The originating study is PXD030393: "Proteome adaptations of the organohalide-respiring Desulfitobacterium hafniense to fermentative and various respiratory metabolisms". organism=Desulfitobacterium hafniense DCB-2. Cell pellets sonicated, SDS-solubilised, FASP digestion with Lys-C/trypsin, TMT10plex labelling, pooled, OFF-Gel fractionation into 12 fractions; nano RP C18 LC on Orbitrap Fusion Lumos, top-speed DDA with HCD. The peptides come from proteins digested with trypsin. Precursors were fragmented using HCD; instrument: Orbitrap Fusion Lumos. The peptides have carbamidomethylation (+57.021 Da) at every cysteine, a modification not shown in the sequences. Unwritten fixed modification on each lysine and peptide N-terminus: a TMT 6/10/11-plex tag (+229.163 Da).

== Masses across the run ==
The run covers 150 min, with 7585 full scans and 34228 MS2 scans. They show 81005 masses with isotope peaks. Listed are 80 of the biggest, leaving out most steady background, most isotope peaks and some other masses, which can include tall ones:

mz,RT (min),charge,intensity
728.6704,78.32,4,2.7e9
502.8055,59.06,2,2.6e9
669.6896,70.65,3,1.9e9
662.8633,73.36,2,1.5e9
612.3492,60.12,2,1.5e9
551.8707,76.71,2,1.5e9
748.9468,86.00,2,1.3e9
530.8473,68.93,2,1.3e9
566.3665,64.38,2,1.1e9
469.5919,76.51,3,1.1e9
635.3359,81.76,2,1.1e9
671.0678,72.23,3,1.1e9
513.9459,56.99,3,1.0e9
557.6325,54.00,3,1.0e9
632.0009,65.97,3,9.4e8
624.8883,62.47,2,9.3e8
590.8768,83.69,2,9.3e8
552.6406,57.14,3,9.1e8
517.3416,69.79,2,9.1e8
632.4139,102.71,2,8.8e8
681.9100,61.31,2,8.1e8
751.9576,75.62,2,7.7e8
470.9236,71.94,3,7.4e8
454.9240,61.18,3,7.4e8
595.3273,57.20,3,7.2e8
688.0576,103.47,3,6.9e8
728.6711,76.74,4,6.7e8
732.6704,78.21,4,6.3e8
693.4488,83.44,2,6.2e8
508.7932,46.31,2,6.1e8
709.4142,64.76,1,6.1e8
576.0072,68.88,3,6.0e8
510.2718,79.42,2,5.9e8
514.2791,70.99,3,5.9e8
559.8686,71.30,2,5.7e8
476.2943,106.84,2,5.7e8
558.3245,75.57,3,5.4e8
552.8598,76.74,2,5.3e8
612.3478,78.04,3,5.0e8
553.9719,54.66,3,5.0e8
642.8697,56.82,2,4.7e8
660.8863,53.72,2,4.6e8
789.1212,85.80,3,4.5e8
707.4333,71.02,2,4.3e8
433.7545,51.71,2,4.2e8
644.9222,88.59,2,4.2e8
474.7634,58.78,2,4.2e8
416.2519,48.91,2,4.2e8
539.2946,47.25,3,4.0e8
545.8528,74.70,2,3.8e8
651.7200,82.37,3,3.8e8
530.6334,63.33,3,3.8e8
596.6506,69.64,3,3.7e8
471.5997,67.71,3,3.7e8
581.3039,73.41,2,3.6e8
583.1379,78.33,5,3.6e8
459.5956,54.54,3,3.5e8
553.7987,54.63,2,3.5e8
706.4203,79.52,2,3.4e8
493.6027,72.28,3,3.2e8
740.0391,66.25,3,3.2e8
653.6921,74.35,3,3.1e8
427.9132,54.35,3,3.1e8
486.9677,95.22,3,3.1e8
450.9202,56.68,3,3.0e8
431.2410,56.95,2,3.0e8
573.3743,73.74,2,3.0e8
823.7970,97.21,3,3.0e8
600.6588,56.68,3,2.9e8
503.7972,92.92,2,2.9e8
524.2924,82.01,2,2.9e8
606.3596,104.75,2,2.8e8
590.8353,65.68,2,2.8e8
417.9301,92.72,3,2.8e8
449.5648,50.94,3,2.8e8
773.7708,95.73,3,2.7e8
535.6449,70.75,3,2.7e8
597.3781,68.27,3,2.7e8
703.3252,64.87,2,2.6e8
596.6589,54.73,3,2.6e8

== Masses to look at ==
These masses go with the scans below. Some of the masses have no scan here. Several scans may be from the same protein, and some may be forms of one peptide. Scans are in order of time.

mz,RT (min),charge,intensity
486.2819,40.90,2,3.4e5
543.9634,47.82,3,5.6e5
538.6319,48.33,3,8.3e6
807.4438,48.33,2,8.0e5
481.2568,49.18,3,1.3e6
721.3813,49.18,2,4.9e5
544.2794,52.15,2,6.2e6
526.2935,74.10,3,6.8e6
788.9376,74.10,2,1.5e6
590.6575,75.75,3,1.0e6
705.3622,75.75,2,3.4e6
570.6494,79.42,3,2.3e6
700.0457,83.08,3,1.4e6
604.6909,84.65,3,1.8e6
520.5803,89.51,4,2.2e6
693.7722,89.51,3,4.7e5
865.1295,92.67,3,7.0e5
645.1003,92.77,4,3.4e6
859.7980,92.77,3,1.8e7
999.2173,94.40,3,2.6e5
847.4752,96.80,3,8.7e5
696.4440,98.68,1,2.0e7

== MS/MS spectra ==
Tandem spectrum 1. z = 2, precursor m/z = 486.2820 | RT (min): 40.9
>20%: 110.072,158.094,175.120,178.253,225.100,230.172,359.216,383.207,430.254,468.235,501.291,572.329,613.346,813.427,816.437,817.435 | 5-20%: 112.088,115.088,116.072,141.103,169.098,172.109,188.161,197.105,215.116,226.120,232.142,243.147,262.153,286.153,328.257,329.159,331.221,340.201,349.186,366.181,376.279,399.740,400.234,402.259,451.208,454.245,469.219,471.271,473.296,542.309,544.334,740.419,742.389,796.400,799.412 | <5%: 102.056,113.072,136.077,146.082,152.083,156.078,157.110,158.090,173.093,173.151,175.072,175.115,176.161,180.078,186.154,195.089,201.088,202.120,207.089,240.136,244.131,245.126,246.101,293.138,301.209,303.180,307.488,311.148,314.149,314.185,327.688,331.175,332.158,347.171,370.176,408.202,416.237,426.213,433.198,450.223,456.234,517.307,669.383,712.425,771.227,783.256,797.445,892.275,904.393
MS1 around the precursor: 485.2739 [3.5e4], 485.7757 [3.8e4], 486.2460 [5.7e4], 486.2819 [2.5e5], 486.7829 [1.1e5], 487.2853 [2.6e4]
Peak identities: 175.120 y1 +R, 232.142 y2 +G, 303.180 y3 +A, 400.234 y4 +P, 471.271 y5 +A, 542.309 y6 +A, 613.346 y7 +A, 359.216 b1 +E, 430.254 b2 +A, 501.291 b3 +A, 572.329 b4 +A, 669.383 b5 +P, 740.419 b6 +A, 797.445 b7 +G, 157.110 y1-18, 158.094 y1-17, 215.116 y2-17, 286.153 y3-17, 383.207 y4-17, 454.245 y5-17, 331.221 a1, 402.259 a2, 473.296 a3, 544.334 a4, 712.425 a6, 141.103 AP-28 internal, 169.098 AP internal, 226.120 PAG internal, 240.136 AAP internal, 102.056 Imm-E, 112.088 Imm-R-17, 230.172 tag ion
ID: EAAAPAGR [0.99]
Protein: UvrABC system protein B (uvrB, B8FYX8)

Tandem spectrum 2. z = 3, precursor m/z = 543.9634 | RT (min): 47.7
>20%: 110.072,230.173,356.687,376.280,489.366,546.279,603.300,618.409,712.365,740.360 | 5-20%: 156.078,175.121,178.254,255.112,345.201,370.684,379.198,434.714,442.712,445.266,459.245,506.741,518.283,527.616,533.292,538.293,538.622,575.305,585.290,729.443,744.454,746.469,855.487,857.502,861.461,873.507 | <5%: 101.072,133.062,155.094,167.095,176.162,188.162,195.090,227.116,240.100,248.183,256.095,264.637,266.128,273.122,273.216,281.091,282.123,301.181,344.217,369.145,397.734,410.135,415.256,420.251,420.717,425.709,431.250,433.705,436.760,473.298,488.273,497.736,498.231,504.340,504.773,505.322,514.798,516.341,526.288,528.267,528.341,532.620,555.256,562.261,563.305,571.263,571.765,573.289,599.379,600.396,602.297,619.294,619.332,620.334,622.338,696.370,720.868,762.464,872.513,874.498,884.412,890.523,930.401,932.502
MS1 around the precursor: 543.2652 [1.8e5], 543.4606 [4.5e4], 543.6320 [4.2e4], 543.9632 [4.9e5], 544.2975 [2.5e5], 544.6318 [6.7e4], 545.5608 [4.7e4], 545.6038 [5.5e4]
Peak identities: no ion series assigned
ID: not identified

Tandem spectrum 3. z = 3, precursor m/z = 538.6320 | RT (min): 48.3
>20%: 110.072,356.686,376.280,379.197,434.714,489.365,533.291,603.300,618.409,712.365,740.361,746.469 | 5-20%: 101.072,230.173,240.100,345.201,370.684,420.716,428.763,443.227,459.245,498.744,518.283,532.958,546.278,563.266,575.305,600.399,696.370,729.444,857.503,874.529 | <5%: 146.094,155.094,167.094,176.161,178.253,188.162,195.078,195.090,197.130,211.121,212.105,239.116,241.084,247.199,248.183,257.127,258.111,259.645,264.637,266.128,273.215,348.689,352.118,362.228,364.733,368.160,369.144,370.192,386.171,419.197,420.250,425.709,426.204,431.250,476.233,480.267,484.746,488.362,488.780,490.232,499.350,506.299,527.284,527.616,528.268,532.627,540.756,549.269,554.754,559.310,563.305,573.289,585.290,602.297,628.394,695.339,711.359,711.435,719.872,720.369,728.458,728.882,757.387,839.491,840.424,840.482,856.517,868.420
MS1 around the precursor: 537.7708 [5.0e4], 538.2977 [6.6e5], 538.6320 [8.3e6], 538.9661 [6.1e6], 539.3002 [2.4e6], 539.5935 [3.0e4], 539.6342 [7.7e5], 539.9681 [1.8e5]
Peak identities: 376.280 y1 +K, 489.365 y2 +L, 618.409 y3 +E, 746.469 y4 +Q, 874.529 y5 +Q, 506.299 y6^2+ +H, 345.201 b1 +D, 459.245 b2 +N, 546.278 b3 +S, 603.300 b4 +G, 740.361 b5 +H, 370.684 b5^2+, 868.420 b6 +Q, 434.714 b6^2+, 498.744 b7^2+ +Q, 563.266 b8^2+ +E, 600.399 y3-18, 728.458 y4-18, 729.444 y4-17, 364.733 y4-18^2+, 856.517 y5-18, 857.503 y5-17, 428.763 y5-18^2+, 528.268 b3-18, 585.290 b4-18, 425.709 b6-18^2+, 426.204 b6-17^2+, 490.232 b7-17^2+, 554.754 b8-17^2+, 431.250 a2, 518.283 a3, 575.305 a4, 712.365 a5, 840.424 a6, 532.627 parent-18^3+, 532.958 parent-17^3+, 167.094 GH-28 internal, 195.090 GH internal, 240.100 QE-18 internal, 257.127 QQ internal, 258.111 QE internal, 266.128 HQ internal, 368.160 QQE-18 internal, 386.171 QQE internal, 101.072 Imm-Q, 110.072 Imm-H, 230.173 tag ion
ID: DNSGHQQELK [0.99]
Protein: GHMP kinase (Dhaf_1308, B8G246)

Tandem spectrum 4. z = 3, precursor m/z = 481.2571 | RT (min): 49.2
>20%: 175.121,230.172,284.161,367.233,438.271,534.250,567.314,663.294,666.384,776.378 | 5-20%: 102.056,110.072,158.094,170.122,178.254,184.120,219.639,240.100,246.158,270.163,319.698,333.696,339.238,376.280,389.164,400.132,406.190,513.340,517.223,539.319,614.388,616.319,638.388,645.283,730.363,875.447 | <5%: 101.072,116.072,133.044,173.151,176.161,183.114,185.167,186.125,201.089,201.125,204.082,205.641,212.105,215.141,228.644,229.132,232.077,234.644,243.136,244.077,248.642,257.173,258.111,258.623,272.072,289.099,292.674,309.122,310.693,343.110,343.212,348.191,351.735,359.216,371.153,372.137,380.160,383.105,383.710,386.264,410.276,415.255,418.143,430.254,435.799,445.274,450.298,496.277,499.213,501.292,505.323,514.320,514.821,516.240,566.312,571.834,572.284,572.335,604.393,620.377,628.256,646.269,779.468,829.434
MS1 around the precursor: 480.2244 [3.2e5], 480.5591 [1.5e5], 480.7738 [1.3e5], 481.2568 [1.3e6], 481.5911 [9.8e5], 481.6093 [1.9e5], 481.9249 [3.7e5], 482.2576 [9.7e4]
Peak identities: 175.121 y1 +R, 246.158 y2 +A, 406.190 y3 +C, 534.250 y4 +Q, 663.294 y5 +E, 776.378 y6 +I, 875.447 y7 +V, 367.233 b1 +H, 184.120 b1^2+, 438.271 b2 +A, 219.639 b2^2+, 567.314 b3 +E, 284.161 b3^2+, 666.384 b4 +V, 333.696 b4^2+, 779.468 b5 +I, 158.094 y1-17, 229.132 y2-17, 389.164 y3-17, 516.240 y4-18, 517.223 y4-17, 645.283 y5-18, 646.269 y5-17, 339.238 a1, 410.276 a2, 539.319 a3, 638.388 a4, 201.089 AE internal, 204.082 CA-28 internal, 215.141 IE-28 internal, 232.077 CA internal, 240.100 EQ-18 internal, 243.136 IE internal, 258.111 EQ internal, 289.099 QC internal, 400.132 EQC-18 internal, 418.143 EQC internal, 101.072 Imm-Q, 102.056 Imm-E, 110.072 Imm-H, 133.044 Imm-C(cam), 230.172 tag ion
ID: HAEVIEQCAR [0.99]
Protein: Oxidoreductase domain protein (Dhaf_2064, B8FRW3)

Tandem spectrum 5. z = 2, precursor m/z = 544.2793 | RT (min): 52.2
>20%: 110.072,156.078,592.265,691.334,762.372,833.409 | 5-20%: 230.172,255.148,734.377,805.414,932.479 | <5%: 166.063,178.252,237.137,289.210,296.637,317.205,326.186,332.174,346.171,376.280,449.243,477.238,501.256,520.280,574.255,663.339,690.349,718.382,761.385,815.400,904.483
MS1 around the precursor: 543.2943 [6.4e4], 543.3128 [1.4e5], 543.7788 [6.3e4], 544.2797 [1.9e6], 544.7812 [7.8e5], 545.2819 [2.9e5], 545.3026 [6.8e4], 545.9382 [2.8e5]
Peak identities: 156.078 y1 +H, 255.148 y2 +V, 326.186 y3 +A, 317.205 b1 +S, 477.238 b2 +C, 592.265 b3 +D, 691.334 b4 +V, 762.372 b5 +A, 833.409 b6 +A, 932.479 b7 +V, 237.137 y2-18, 574.255 b3-18, 815.400 b6-18, 289.210 a1, 449.243 a2, 663.339 a4, 734.377 a5, 805.414 a6, 904.483 a7, 110.072 Imm-H, 230.172 tag ion
ID: SCDVAAVH [0.99]
Protein: LIM zinc-binding domain-containing protein (Dhaf_2541, B8FUF4)

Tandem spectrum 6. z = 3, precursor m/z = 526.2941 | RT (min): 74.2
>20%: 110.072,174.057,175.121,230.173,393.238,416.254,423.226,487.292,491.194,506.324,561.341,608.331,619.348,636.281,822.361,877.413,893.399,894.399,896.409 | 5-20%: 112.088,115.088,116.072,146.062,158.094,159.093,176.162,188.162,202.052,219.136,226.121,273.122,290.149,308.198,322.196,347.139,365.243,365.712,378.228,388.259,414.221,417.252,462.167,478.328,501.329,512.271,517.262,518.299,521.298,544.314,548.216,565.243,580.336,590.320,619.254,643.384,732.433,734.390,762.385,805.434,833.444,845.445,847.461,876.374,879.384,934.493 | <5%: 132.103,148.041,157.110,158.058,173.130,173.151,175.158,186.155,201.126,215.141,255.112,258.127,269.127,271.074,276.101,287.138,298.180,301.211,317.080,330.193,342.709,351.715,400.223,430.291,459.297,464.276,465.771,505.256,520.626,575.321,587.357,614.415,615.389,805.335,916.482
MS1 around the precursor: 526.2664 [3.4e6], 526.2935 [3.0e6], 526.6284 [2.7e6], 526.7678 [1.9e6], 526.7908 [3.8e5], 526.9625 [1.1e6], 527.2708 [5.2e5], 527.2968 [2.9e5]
Peak identities: 175.121 y1 +R, 417.252 y3 +LE, 518.299 y4 +T, 619.348 y5 +T, 732.433 y6 +I, 847.461 y7 +D, 934.493 y8 +S, 393.238 b1 +Y, 506.324 b2 +L, 643.384 b3 +H, 322.196 b3^2+, 365.712 b4^2+ +S, 845.445 b5 +D, 423.226 b5^2+, 157.110 y1-18, 158.094 y1-17, 287.138 y2-17, 400.223 y3-17, 916.482 y8-18, 414.221 b5-18^2+, 365.243 a1, 478.328 a2, 615.389 a3, 110.072 Imm-H, 112.088 Imm-R-17, 230.173 tag ion
ID: YLHSDITTLER [0.99]
Protein: UvrABC system protein B (uvrB, B8FYX8)

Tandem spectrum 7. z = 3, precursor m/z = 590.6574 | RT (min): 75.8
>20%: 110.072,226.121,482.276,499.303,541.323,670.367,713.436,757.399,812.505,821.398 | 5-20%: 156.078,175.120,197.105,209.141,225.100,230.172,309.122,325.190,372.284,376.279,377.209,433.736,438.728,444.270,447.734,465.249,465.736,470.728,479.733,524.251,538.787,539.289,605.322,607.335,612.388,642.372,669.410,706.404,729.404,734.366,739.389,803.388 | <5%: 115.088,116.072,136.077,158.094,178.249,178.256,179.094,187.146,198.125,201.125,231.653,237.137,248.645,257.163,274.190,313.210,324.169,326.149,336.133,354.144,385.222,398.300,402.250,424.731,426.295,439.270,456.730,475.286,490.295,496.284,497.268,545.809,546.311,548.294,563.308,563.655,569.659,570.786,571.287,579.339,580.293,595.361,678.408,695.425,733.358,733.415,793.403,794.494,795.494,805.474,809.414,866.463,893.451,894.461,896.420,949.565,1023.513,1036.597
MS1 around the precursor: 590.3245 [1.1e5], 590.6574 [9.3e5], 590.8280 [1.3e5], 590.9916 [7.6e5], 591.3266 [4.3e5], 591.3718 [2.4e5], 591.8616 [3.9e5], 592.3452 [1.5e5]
Peak identities: 175.120 y1 +R, 274.190 y2 +V, 402.250 y3 +Q, 499.303 y4 +P, 612.388 y5 +L, 713.436 y6 +T, 812.505 y7 +V, 949.565 y8 +H, 475.286 y8^2+, 1036.597 y9 +S, 377.209 b1 +M(ox), 490.295 b2 +I, 605.322 b3 +D, 734.366 b4 +E, 821.398 b5 +S, 479.733 b6^2+ +H, 158.094 y1-17, 257.163 y2-17, 385.222 y3-17, 482.276 y4-17, 595.361 y5-17, 695.425 y6-18, 794.494 y7-18, 426.295 b2-64, 541.323 b3-64, 670.367 b4-64, 757.399 b5-64, 803.388 b5-18, 894.461 b6-64, 470.728 b6-18^2+, 570.786 b8-18^2+, 793.403 a5, 197.105 SH-28 internal, 198.125 PQ-28 internal, 201.125 VT internal, 209.141 HV-28 internal, 225.100 SH internal, 226.121 PQ internal, 237.137 HV internal, 324.169 SHV internal, 325.190 PQV internal, 336.133 ESH-18 internal, 354.144 ESH internal, 110.072 Imm-H, 230.172 tag ion
ID: M(ox)IDESHVTLPQVR [0.99]
Protein: UvrABC system protein B (uvrB, B8FYX8)

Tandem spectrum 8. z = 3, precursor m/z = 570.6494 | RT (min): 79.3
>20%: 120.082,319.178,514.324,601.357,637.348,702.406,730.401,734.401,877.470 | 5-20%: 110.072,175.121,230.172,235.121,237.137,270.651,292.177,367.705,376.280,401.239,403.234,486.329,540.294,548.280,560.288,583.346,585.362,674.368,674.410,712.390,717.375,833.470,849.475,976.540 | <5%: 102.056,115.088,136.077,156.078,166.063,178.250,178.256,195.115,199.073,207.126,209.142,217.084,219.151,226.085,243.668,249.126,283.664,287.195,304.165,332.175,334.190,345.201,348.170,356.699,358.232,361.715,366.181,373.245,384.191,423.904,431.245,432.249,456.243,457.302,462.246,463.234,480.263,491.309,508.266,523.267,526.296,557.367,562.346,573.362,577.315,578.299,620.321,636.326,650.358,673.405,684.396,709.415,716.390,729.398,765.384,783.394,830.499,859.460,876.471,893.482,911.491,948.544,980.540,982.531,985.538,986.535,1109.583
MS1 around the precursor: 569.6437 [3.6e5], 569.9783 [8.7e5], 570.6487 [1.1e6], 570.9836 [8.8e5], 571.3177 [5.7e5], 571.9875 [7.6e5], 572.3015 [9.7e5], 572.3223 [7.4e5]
Peak identities: 175.121 y1 +R, 304.165 y2 +E, 403.234 y3 +V, 540.294 y4 +H, 270.651 y4^2+, 637.348 y5 +P, 319.178 y5^2+, 734.401 y6 +P, 367.705 y6^2+, 833.470 y7 +V, 980.540 y8 +F, 1109.583 y9 +E, 287.195 b1 +G, 401.239 b2 +N, 514.324 b3 +I, 601.357 b4 +S, 730.401 b5 +E, 877.470 b6 +F, 976.540 b7 +V, 523.267 y4-17, 620.321 y5-17, 716.390 y6-18, 717.375 y6-17, 583.346 b4-18, 712.390 b5-18, 859.460 b6-18, 373.245 a2, 486.329 a3, 573.362 a4, 702.406 a5, 849.475 a6, 948.544 a7, 195.115 PP internal, 199.073 SE-18 internal, 207.126 PH-28 internal, 209.142 HV-28 internal, 217.084 SE internal, 235.121 PH internal, 237.137 HV internal, 332.175 PPH internal, 334.190 PHV internal, 348.170 HVE-18 internal, 366.181 HVE internal, 431.245 VPPH internal, 463.234 PHVE internal, 560.288 PPHVE internal, 102.056 Imm-E, 110.072 Imm-H, 120.082 Imm-F, 230.172 tag ion
ID: GNISEFVPPHVER [0.99]
Protein: Phosphopantetheine adenylyltransferase (coaD, B8FTK5)

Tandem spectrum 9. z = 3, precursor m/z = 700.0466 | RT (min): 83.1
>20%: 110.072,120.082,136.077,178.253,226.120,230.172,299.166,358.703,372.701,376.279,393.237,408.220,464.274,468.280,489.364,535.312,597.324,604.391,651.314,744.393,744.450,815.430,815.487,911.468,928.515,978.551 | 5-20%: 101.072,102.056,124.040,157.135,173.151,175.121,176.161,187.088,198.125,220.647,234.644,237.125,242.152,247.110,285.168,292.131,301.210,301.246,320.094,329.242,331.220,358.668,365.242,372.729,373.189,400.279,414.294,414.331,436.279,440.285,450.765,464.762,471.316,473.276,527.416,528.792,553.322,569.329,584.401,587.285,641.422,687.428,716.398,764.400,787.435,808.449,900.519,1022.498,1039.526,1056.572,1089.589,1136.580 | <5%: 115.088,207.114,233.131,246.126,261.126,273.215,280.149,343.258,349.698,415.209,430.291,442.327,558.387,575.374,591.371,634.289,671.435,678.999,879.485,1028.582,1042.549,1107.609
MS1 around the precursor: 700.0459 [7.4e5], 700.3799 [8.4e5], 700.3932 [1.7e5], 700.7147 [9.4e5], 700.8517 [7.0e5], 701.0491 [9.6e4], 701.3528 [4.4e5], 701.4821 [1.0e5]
Peak identities: 376.279 y1 +K, 489.364 y2 +L, 604.391 y3 +D, 808.449 y5 +GM(ox), 879.485 y6 +A, 1042.549 y7 +Y, 331.220 b1 +T, 468.280 b2 +H, 234.644 b2^2+, 597.324 b3 +E, 299.166 b3^2+, 744.393 b4 +F, 372.701 b4^2+, 815.430 b5 +A, 408.220 b5^2+, 928.515 b6 +I, 464.762 b6^2+, 1056.572 b7 +Q, 528.792 b7^2+, 687.428 y4-64, 744.450 y5-64, 815.487 y6-64, 978.551 y7-64, 440.285 a2, 569.329 a3, 716.398 a4, 787.435 a5, 900.519 a6, 1028.582 a7, 242.152 IQ internal, 292.131 QY internal, 320.094 GM(ox)D internal, 101.072 Imm-Q, 102.056 Imm-E, 110.072 Imm-H, 120.082 Imm-F, 136.077 Imm-Y, 230.172 tag ion
ID: THEFAIQYAGM(ox)DLK [0.99]
Protein: Uroporphyrinogen decarboxylase (URO-D) domain-containing protein (Dhaf_3885, B8FSB3)

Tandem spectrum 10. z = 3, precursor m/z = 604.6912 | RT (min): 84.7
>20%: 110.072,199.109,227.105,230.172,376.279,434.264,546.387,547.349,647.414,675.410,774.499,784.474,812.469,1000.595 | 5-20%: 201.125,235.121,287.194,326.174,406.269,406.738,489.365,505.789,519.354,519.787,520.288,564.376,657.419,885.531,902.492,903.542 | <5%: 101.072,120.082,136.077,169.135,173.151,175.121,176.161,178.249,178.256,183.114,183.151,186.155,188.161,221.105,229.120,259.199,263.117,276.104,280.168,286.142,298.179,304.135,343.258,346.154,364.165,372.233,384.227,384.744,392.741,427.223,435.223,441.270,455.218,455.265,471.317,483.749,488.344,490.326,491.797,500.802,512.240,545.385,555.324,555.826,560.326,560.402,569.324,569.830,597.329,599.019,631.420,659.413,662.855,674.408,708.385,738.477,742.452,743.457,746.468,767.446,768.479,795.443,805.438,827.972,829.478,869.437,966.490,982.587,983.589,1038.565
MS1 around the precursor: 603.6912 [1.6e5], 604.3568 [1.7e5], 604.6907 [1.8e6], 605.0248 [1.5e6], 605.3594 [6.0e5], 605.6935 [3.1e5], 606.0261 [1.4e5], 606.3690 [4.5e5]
Peak identities: 376.279 y1 +K, 489.365 y2 +L, 546.387 y3 +G, 774.499 y5 +VE, 903.542 y6 +E, 1000.595 y7 +P, 500.802 y7^2+, 287.194 b1 +G, 434.264 b2 +F, 547.349 b3 +L, 675.410 b4 +Q, 812.469 b5 +H, 406.738 b5^2+, 455.265 b6^2+ +P, 1038.565 b7 +E, 519.787 b7^2+, 569.324 b8^2+ +V, 657.419 y4-18, 885.531 y6-18, 982.587 y7-18, 491.797 y7-18^2+, 560.326 y8-18^2+, 795.443 b5-17, 259.199 a1, 406.269 a2, 519.354 a3, 647.414 a4, 784.474 a5, 599.019 parent-17^3+, 199.109 PE-28 internal, 201.125 EV-28 internal, 227.105 PE internal, 229.120 EV internal, 235.121 HP internal, 286.142 VEG internal, 326.174 PEV internal, 346.154 HPE-18 internal, 364.165 HPE internal, 455.218 PEVE internal, 512.240 PEVEG internal, 101.072 Imm-Q, 110.072 Imm-H, 120.082 Imm-F, 230.172 tag ion, 520.288 b7^2+ isotope, 569.830 b8^2+ isotope, 983.589 y7-18 isotope
ID: GFLQHPEVEGLK [0.99]
Protein: Uroporphyrinogen decarboxylase (URO-D) domain-containing protein (Dhaf_3885, B8FSB3)

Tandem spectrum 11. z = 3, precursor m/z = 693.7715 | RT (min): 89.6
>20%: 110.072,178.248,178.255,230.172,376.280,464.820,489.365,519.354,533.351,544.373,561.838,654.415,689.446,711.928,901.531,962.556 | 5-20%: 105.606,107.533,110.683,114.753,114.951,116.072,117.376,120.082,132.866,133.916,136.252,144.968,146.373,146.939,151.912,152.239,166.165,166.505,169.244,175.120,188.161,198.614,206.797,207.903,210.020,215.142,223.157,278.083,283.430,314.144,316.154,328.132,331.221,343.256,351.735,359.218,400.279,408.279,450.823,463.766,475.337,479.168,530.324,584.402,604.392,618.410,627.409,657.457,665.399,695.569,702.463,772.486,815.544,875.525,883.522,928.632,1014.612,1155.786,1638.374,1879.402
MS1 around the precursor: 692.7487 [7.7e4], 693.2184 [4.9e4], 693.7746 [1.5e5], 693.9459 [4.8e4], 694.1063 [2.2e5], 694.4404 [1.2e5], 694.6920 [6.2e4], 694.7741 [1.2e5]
Peak identities: 376.280 y1 +K, 544.373 y3 +PA, 657.457 y4 +L, 772.486 y5 +D, 901.531 y6 +E, 1014.612 y7 +I, 702.463 b2 +KD, 351.735 b2^2+, 815.544 b3 +L, 408.279 b3^2+, 928.632 b4 +L, 464.820 b4^2+, 533.351 b5^2+ +H, 654.415 b7^2+ +IE, 711.928 b8^2+ +D, 883.522 y6-18, 110.072 Imm-H, 230.172 tag ion
ID: KDLLHIEDLPAK [0.99]
Protein: Aspartate carbamoyltransferase catalytic subunit (pyrB, B8FT13)

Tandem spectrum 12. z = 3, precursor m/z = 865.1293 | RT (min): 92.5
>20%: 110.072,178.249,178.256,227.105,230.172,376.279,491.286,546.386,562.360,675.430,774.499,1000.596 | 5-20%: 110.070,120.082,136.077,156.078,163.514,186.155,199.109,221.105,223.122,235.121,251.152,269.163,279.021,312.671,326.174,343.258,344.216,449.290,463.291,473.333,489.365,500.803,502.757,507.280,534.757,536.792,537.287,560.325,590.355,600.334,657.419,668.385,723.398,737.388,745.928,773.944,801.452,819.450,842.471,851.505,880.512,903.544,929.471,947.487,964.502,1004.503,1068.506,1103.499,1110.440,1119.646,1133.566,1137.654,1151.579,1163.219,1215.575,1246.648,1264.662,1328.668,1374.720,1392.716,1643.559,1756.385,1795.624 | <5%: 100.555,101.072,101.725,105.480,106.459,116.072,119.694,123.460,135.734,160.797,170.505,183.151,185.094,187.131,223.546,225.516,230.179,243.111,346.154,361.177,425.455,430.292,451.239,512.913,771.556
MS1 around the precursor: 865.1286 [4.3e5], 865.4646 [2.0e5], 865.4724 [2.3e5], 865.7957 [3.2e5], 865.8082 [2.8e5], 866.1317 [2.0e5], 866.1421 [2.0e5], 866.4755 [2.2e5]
Relative to scan 10, this peptide measures about 781.31 Da heavier. Shared peaks include that scan's y1, y2, y3, y5, y6, y7 and y7^2+. Shifted by that mass: scan 10's b1 to 1068.506 (b8 here), b2 to 1215.575 (b9 here), b3 to 1328.668 (b10 here).
Peak identities: 376.279 y1 +K, 489.365 y2 +L, 546.386 y3 +G, 675.430 y4 +E, 774.499 y5 +V, 903.544 y6 +E, 1000.596 y7 +P, 500.803 y7^2+, 1137.654 y8 +H, 344.216 b1 +N, 491.286 b2 +F, 590.355 b3 +V, 1068.506 b8, 1215.575 b9 +F, 1328.668 b10 +L, 657.419 y4-18, 1119.646 y8-18, 560.325 y8-18^2+, 463.291 a2, 562.360 a3, 199.109 PE-28 internal, 227.105 PE internal, 235.121 HP internal, 326.174 PEV internal, 101.072 Imm-Q, 110.072 Imm-H, 120.082 Imm-F, 230.172 tag ion
ID: NFVM(diox)GSNGFLQHPEVEGLK [0.85]
Protein: Uroporphyrinogen decarboxylase (URO-D) domain-containing protein (Dhaf_3885, B8FSB3)

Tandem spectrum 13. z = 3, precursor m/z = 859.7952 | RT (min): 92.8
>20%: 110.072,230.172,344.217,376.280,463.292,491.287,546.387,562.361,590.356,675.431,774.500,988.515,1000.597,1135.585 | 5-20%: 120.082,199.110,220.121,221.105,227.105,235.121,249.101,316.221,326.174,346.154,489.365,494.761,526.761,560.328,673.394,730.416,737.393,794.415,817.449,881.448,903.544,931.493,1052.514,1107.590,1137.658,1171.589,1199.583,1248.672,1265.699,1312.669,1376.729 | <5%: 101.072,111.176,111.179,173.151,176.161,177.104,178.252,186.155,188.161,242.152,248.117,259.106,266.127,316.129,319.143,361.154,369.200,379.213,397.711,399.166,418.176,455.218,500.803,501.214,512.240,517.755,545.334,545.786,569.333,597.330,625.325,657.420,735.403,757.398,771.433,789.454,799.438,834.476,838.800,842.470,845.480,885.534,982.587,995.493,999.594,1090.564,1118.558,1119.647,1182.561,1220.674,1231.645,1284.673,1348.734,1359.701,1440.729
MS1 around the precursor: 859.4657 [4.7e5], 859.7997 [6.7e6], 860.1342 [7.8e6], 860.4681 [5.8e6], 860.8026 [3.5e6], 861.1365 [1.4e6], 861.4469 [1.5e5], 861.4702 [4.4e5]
Against scan 12, the neutral mass is about 16.00 Da lighter. The peaks in common include that scan's y2, y3, y4, y5, y6, y7, y7^2+ and y8. Moved by the same mass: that scan's b8 to 1052.514, b9 to 1199.583, b10 to 1312.669.
Peak identities: 376.280 y1 +K, 489.365 y2 +L, 546.387 y3 +G, 675.431 y4 +E, 774.500 y5 +V, 903.544 y6 +E, 1000.597 y7 +P, 500.803 y7^2+, 1137.658 y8 +H, 569.333 y8^2+, 344.217 b1 +N, 491.287 b2 +F, 590.356 b3 +V, 737.393 b4 +M(ox), 794.415 b5 +G, 881.448 b6 +S, 995.493 b7 +N, 1052.514 b8 +G, 1199.583 b9 +F, 1312.669 b10 +L, 1440.729 b11 +Q, 657.420 y4-18, 885.534 y6-18, 982.587 y7-18, 1119.647 y8-18, 560.328 y8-18^2+, 673.394 b4-64, 730.416 b5-64, 817.449 b6-64, 931.493 b7-64, 988.515 b8-64, 1135.585 b9-64, 1182.561 b9-17, 1248.672 b10-64, 1376.729 b11-64, 316.221 a1, 463.292 a2, 562.361 a3, 1171.589 a9, 1284.673 a10, 199.110 PE-28 internal, 227.105 PE internal, 235.121 HP internal, 242.152 LQ internal, 259.106 GSN internal, 266.127 QH internal, 316.129 GSNG internal, 319.143 NGF internal, 326.174 PEV internal, 379.213 LQH internal, 455.218 PEVE internal, 512.240 PEVEG internal, 625.325 PEVEGL internal, 101.072 Imm-Q, 110.072 Imm-H, 120.082 Imm-F, 230.172 tag ion
ID: NFVM(ox)GSNGFLQHPEVEGLK [0.99]
Protein: Uroporphyrinogen decarboxylase (URO-D) domain-containing protein (Dhaf_3885, B8FSB3)

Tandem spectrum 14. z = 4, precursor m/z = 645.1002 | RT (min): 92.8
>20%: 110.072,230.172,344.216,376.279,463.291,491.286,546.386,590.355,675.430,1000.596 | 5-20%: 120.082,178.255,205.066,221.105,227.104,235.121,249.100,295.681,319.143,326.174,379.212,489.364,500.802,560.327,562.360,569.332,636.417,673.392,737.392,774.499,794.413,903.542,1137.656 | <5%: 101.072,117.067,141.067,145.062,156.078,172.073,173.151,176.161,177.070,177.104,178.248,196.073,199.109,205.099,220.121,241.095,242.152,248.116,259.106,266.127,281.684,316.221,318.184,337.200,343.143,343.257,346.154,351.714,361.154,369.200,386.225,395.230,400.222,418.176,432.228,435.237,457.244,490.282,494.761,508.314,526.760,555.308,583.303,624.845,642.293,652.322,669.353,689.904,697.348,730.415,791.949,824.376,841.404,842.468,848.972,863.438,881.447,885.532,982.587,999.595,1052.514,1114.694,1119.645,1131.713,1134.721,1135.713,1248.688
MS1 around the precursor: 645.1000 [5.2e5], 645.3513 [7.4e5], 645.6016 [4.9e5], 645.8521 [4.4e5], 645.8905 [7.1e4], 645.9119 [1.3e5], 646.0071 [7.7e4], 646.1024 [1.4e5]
Same neutral mass as scan 13, in a different charge state and at about the same time. Recurring here: that scan's y3, y4, y5, y6, y7, y7^2+, y8 and y8^2+.
Peak identities: 376.279 y1 +K, 489.364 y2 +L, 546.386 y3 +G, 675.430 y4 +E, 774.499 y5 +V, 903.542 y6 +E, 1000.596 y7 +P, 500.802 y7^2+, 1137.656 y8 +H, 569.332 y8^2+, 689.904 y10^2+ +LQ, 791.949 y12^2+ +GF, 848.972 y13^2+ +N, 344.216 b1 +N, 491.286 b2 +F, 590.355 b3 +V, 737.392 b4 +M(ox), 794.413 b5 +G, 881.447 b6 +S, 1052.514 b8 +NG, 885.532 y6-18, 982.587 y7-18, 1119.645 y8-18, 560.327 y8-18^2+, 1248.688 y9-17, 624.845 y9-17^2+, 673.392 b4-64, 730.415 b5-64, 863.438 b6-18, 316.221 a1, 463.291 a2, 562.360 a3, 117.067 GS-28 internal, 145.062 GS internal, 172.073 NG internal, 177.070 M(ox)G-28 internal, 177.104 GF-28 internal, 199.109 PE-28 internal, 205.066 M(ox)G internal, 205.099 GF internal, 227.104 PE internal, 235.121 HP internal, 241.095 GSN-18 internal, 242.152 LQ internal, 259.106 GSN internal, 266.127 QH internal, 318.184 GFL internal, 319.143 NGF internal, 326.174 PEV internal, 379.212 LQH internal, 432.228 NGFL internal, 101.072 Imm-Q, 110.072 Imm-H, 120.082 Imm-F, 230.172 tag ion
ID: NFVM(ox)GSNGFLQHPEVEGLK [0.99]
Protein: Uroporphyrinogen decarboxylase (URO-D) domain-containing protein (Dhaf_3885, B8FSB3)

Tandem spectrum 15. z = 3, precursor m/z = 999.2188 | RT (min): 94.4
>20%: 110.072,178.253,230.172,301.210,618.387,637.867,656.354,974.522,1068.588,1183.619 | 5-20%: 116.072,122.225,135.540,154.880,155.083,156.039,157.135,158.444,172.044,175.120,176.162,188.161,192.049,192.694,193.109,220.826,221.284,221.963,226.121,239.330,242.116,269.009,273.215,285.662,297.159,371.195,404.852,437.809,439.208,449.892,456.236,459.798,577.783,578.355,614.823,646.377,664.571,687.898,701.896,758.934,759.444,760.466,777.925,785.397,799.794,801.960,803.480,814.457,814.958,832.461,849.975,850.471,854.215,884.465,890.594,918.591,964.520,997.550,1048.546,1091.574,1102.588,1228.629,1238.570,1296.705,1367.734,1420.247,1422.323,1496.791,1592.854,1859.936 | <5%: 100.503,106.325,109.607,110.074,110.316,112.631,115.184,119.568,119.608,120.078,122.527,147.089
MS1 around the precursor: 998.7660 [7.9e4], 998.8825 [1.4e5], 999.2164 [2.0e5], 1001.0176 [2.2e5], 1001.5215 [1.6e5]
Peak identities: 175.120 y1 +R, 456.236 y4 +HSG, 656.354 y6 +SI, 785.397 y7 +E, 884.465 y8 +V, 997.550 y9 +L, 1068.588 y10 +A, 1183.619 y11 +D, 1296.705 y12 +I, 1367.734 y13 +A, 1592.854 y15 +PQ, 301.210 b1 +A, 918.591 b4 +PYK, 459.798 b4^2+, 637.867 b8^2+, 701.896 b9^2+ +Q, 814.457 b11^2+ +PQ, 849.975 b12^2+ +A, 439.208 y4-17, 273.215 a1, 890.594 a4, 242.116 PSG internal, 297.159 PQA internal, 371.195 AIDA internal, 618.387 PYK internal, 110.072 Imm-H, 230.172 tag ion, 814.958 b11^2+ isotope, 850.471 b12^2+ isotope
ID: APYKPSGDQPQAIDALVESIHSGR at M+1 [0.99]
Protein: UvrABC system protein B (uvrB, B8FYX8)

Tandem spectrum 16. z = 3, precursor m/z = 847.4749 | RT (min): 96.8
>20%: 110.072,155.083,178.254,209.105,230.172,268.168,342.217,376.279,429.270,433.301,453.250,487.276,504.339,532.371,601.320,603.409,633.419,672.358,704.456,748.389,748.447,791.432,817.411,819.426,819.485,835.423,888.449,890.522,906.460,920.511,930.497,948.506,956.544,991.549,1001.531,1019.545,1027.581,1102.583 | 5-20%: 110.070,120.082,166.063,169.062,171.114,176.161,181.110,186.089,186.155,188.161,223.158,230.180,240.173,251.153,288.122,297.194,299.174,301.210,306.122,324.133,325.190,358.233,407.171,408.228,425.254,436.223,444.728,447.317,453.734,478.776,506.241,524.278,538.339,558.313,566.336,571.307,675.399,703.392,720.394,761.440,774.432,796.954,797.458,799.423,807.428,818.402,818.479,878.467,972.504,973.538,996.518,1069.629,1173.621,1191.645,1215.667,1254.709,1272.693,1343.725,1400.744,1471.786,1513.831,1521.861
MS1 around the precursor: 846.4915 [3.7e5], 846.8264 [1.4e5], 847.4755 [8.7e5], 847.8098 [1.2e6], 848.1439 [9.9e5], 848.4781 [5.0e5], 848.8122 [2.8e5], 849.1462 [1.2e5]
Peak identities: no ion series assigned
ID: not identified

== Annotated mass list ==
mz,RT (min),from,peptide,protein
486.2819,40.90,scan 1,EAAAPAGR,uvrB
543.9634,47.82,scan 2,unassigned,-
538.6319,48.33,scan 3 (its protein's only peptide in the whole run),DNSGHQQELK,GHMP kinase (B8G246) (rests on one peptide)
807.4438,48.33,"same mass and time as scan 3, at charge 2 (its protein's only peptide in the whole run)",DNSGHQQELK,GHMP kinase (B8G246) (rests on one peptide)
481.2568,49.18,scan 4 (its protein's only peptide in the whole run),HAEVIEQCAR,Oxidoreductase domain protein (B8FRW3) (rests on one peptide)
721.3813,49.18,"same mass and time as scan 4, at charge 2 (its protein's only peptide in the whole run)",HAEVIEQCAR,Oxidoreductase domain protein (B8FRW3) (rests on one peptide)
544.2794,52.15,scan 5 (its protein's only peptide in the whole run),SCDVAAVH,LIM zinc-binding domain-containing protein (B8FUF4) (rests on one peptide)
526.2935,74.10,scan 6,YLHSDITTLER,uvrB
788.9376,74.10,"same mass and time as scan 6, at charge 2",YLHSDITTLER,uvrB
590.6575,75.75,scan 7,M(ox)IDESHVTLPQVR,uvrB
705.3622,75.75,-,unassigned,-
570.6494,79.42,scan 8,GNISEFVPPHVER,coaD
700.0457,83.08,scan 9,THEFAIQYAGM(ox)DLK,Uroporphyrinogen decarboxylase (URO-D) domain-containing protein (B8FSB3)
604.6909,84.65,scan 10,GFLQHPEVEGLK,Uroporphyrinogen decarboxylase (URO-D) domain-containing protein (B8FSB3)
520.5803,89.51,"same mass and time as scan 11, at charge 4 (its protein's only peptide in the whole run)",KDLLHIEDLPAK,pyrB (rests on one peptide)
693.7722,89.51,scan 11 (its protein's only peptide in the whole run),KDLLHIEDLPAK,pyrB (rests on one peptide)
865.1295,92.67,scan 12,NFVM(diox)GSNGFLQHPEVEGLK,Uroporphyrinogen decarboxylase (URO-D) domain-containing protein (B8FSB3)
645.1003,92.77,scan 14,NFVM(ox)GSNGFLQHPEVEGLK,Uroporphyrinogen decarboxylase (URO-D) domain-containing protein (B8FSB3)
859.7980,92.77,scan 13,NFVM(ox)GSNGFLQHPEVEGLK,Uroporphyrinogen decarboxylase (URO-D) domain-containing protein (B8FSB3)
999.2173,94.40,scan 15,APYKPSGDQPQAIDALVESIHSGR at M+1,uvrB
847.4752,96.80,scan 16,unassigned,-
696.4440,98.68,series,"probably an ethoxylated polymer, in a series 44.026 Da apart in neutral mass",-

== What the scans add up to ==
- Scans 1, 6, 7 and 15: 4 peptides of UvrABC system protein B (uvrB, B8FYX8). These scans cover residues 7-30, 334-346, 472-482 and 667-674 of its 683 residues.
- Scans 9, 10, 12, 13 and 14: 3 peptides of Uroporphyrinogen decarboxylase (URO-D) domain-containing protein (Dhaf_3885, B8FSB3). These scans cover residues 31-44 and 87-105 of its 381 residues.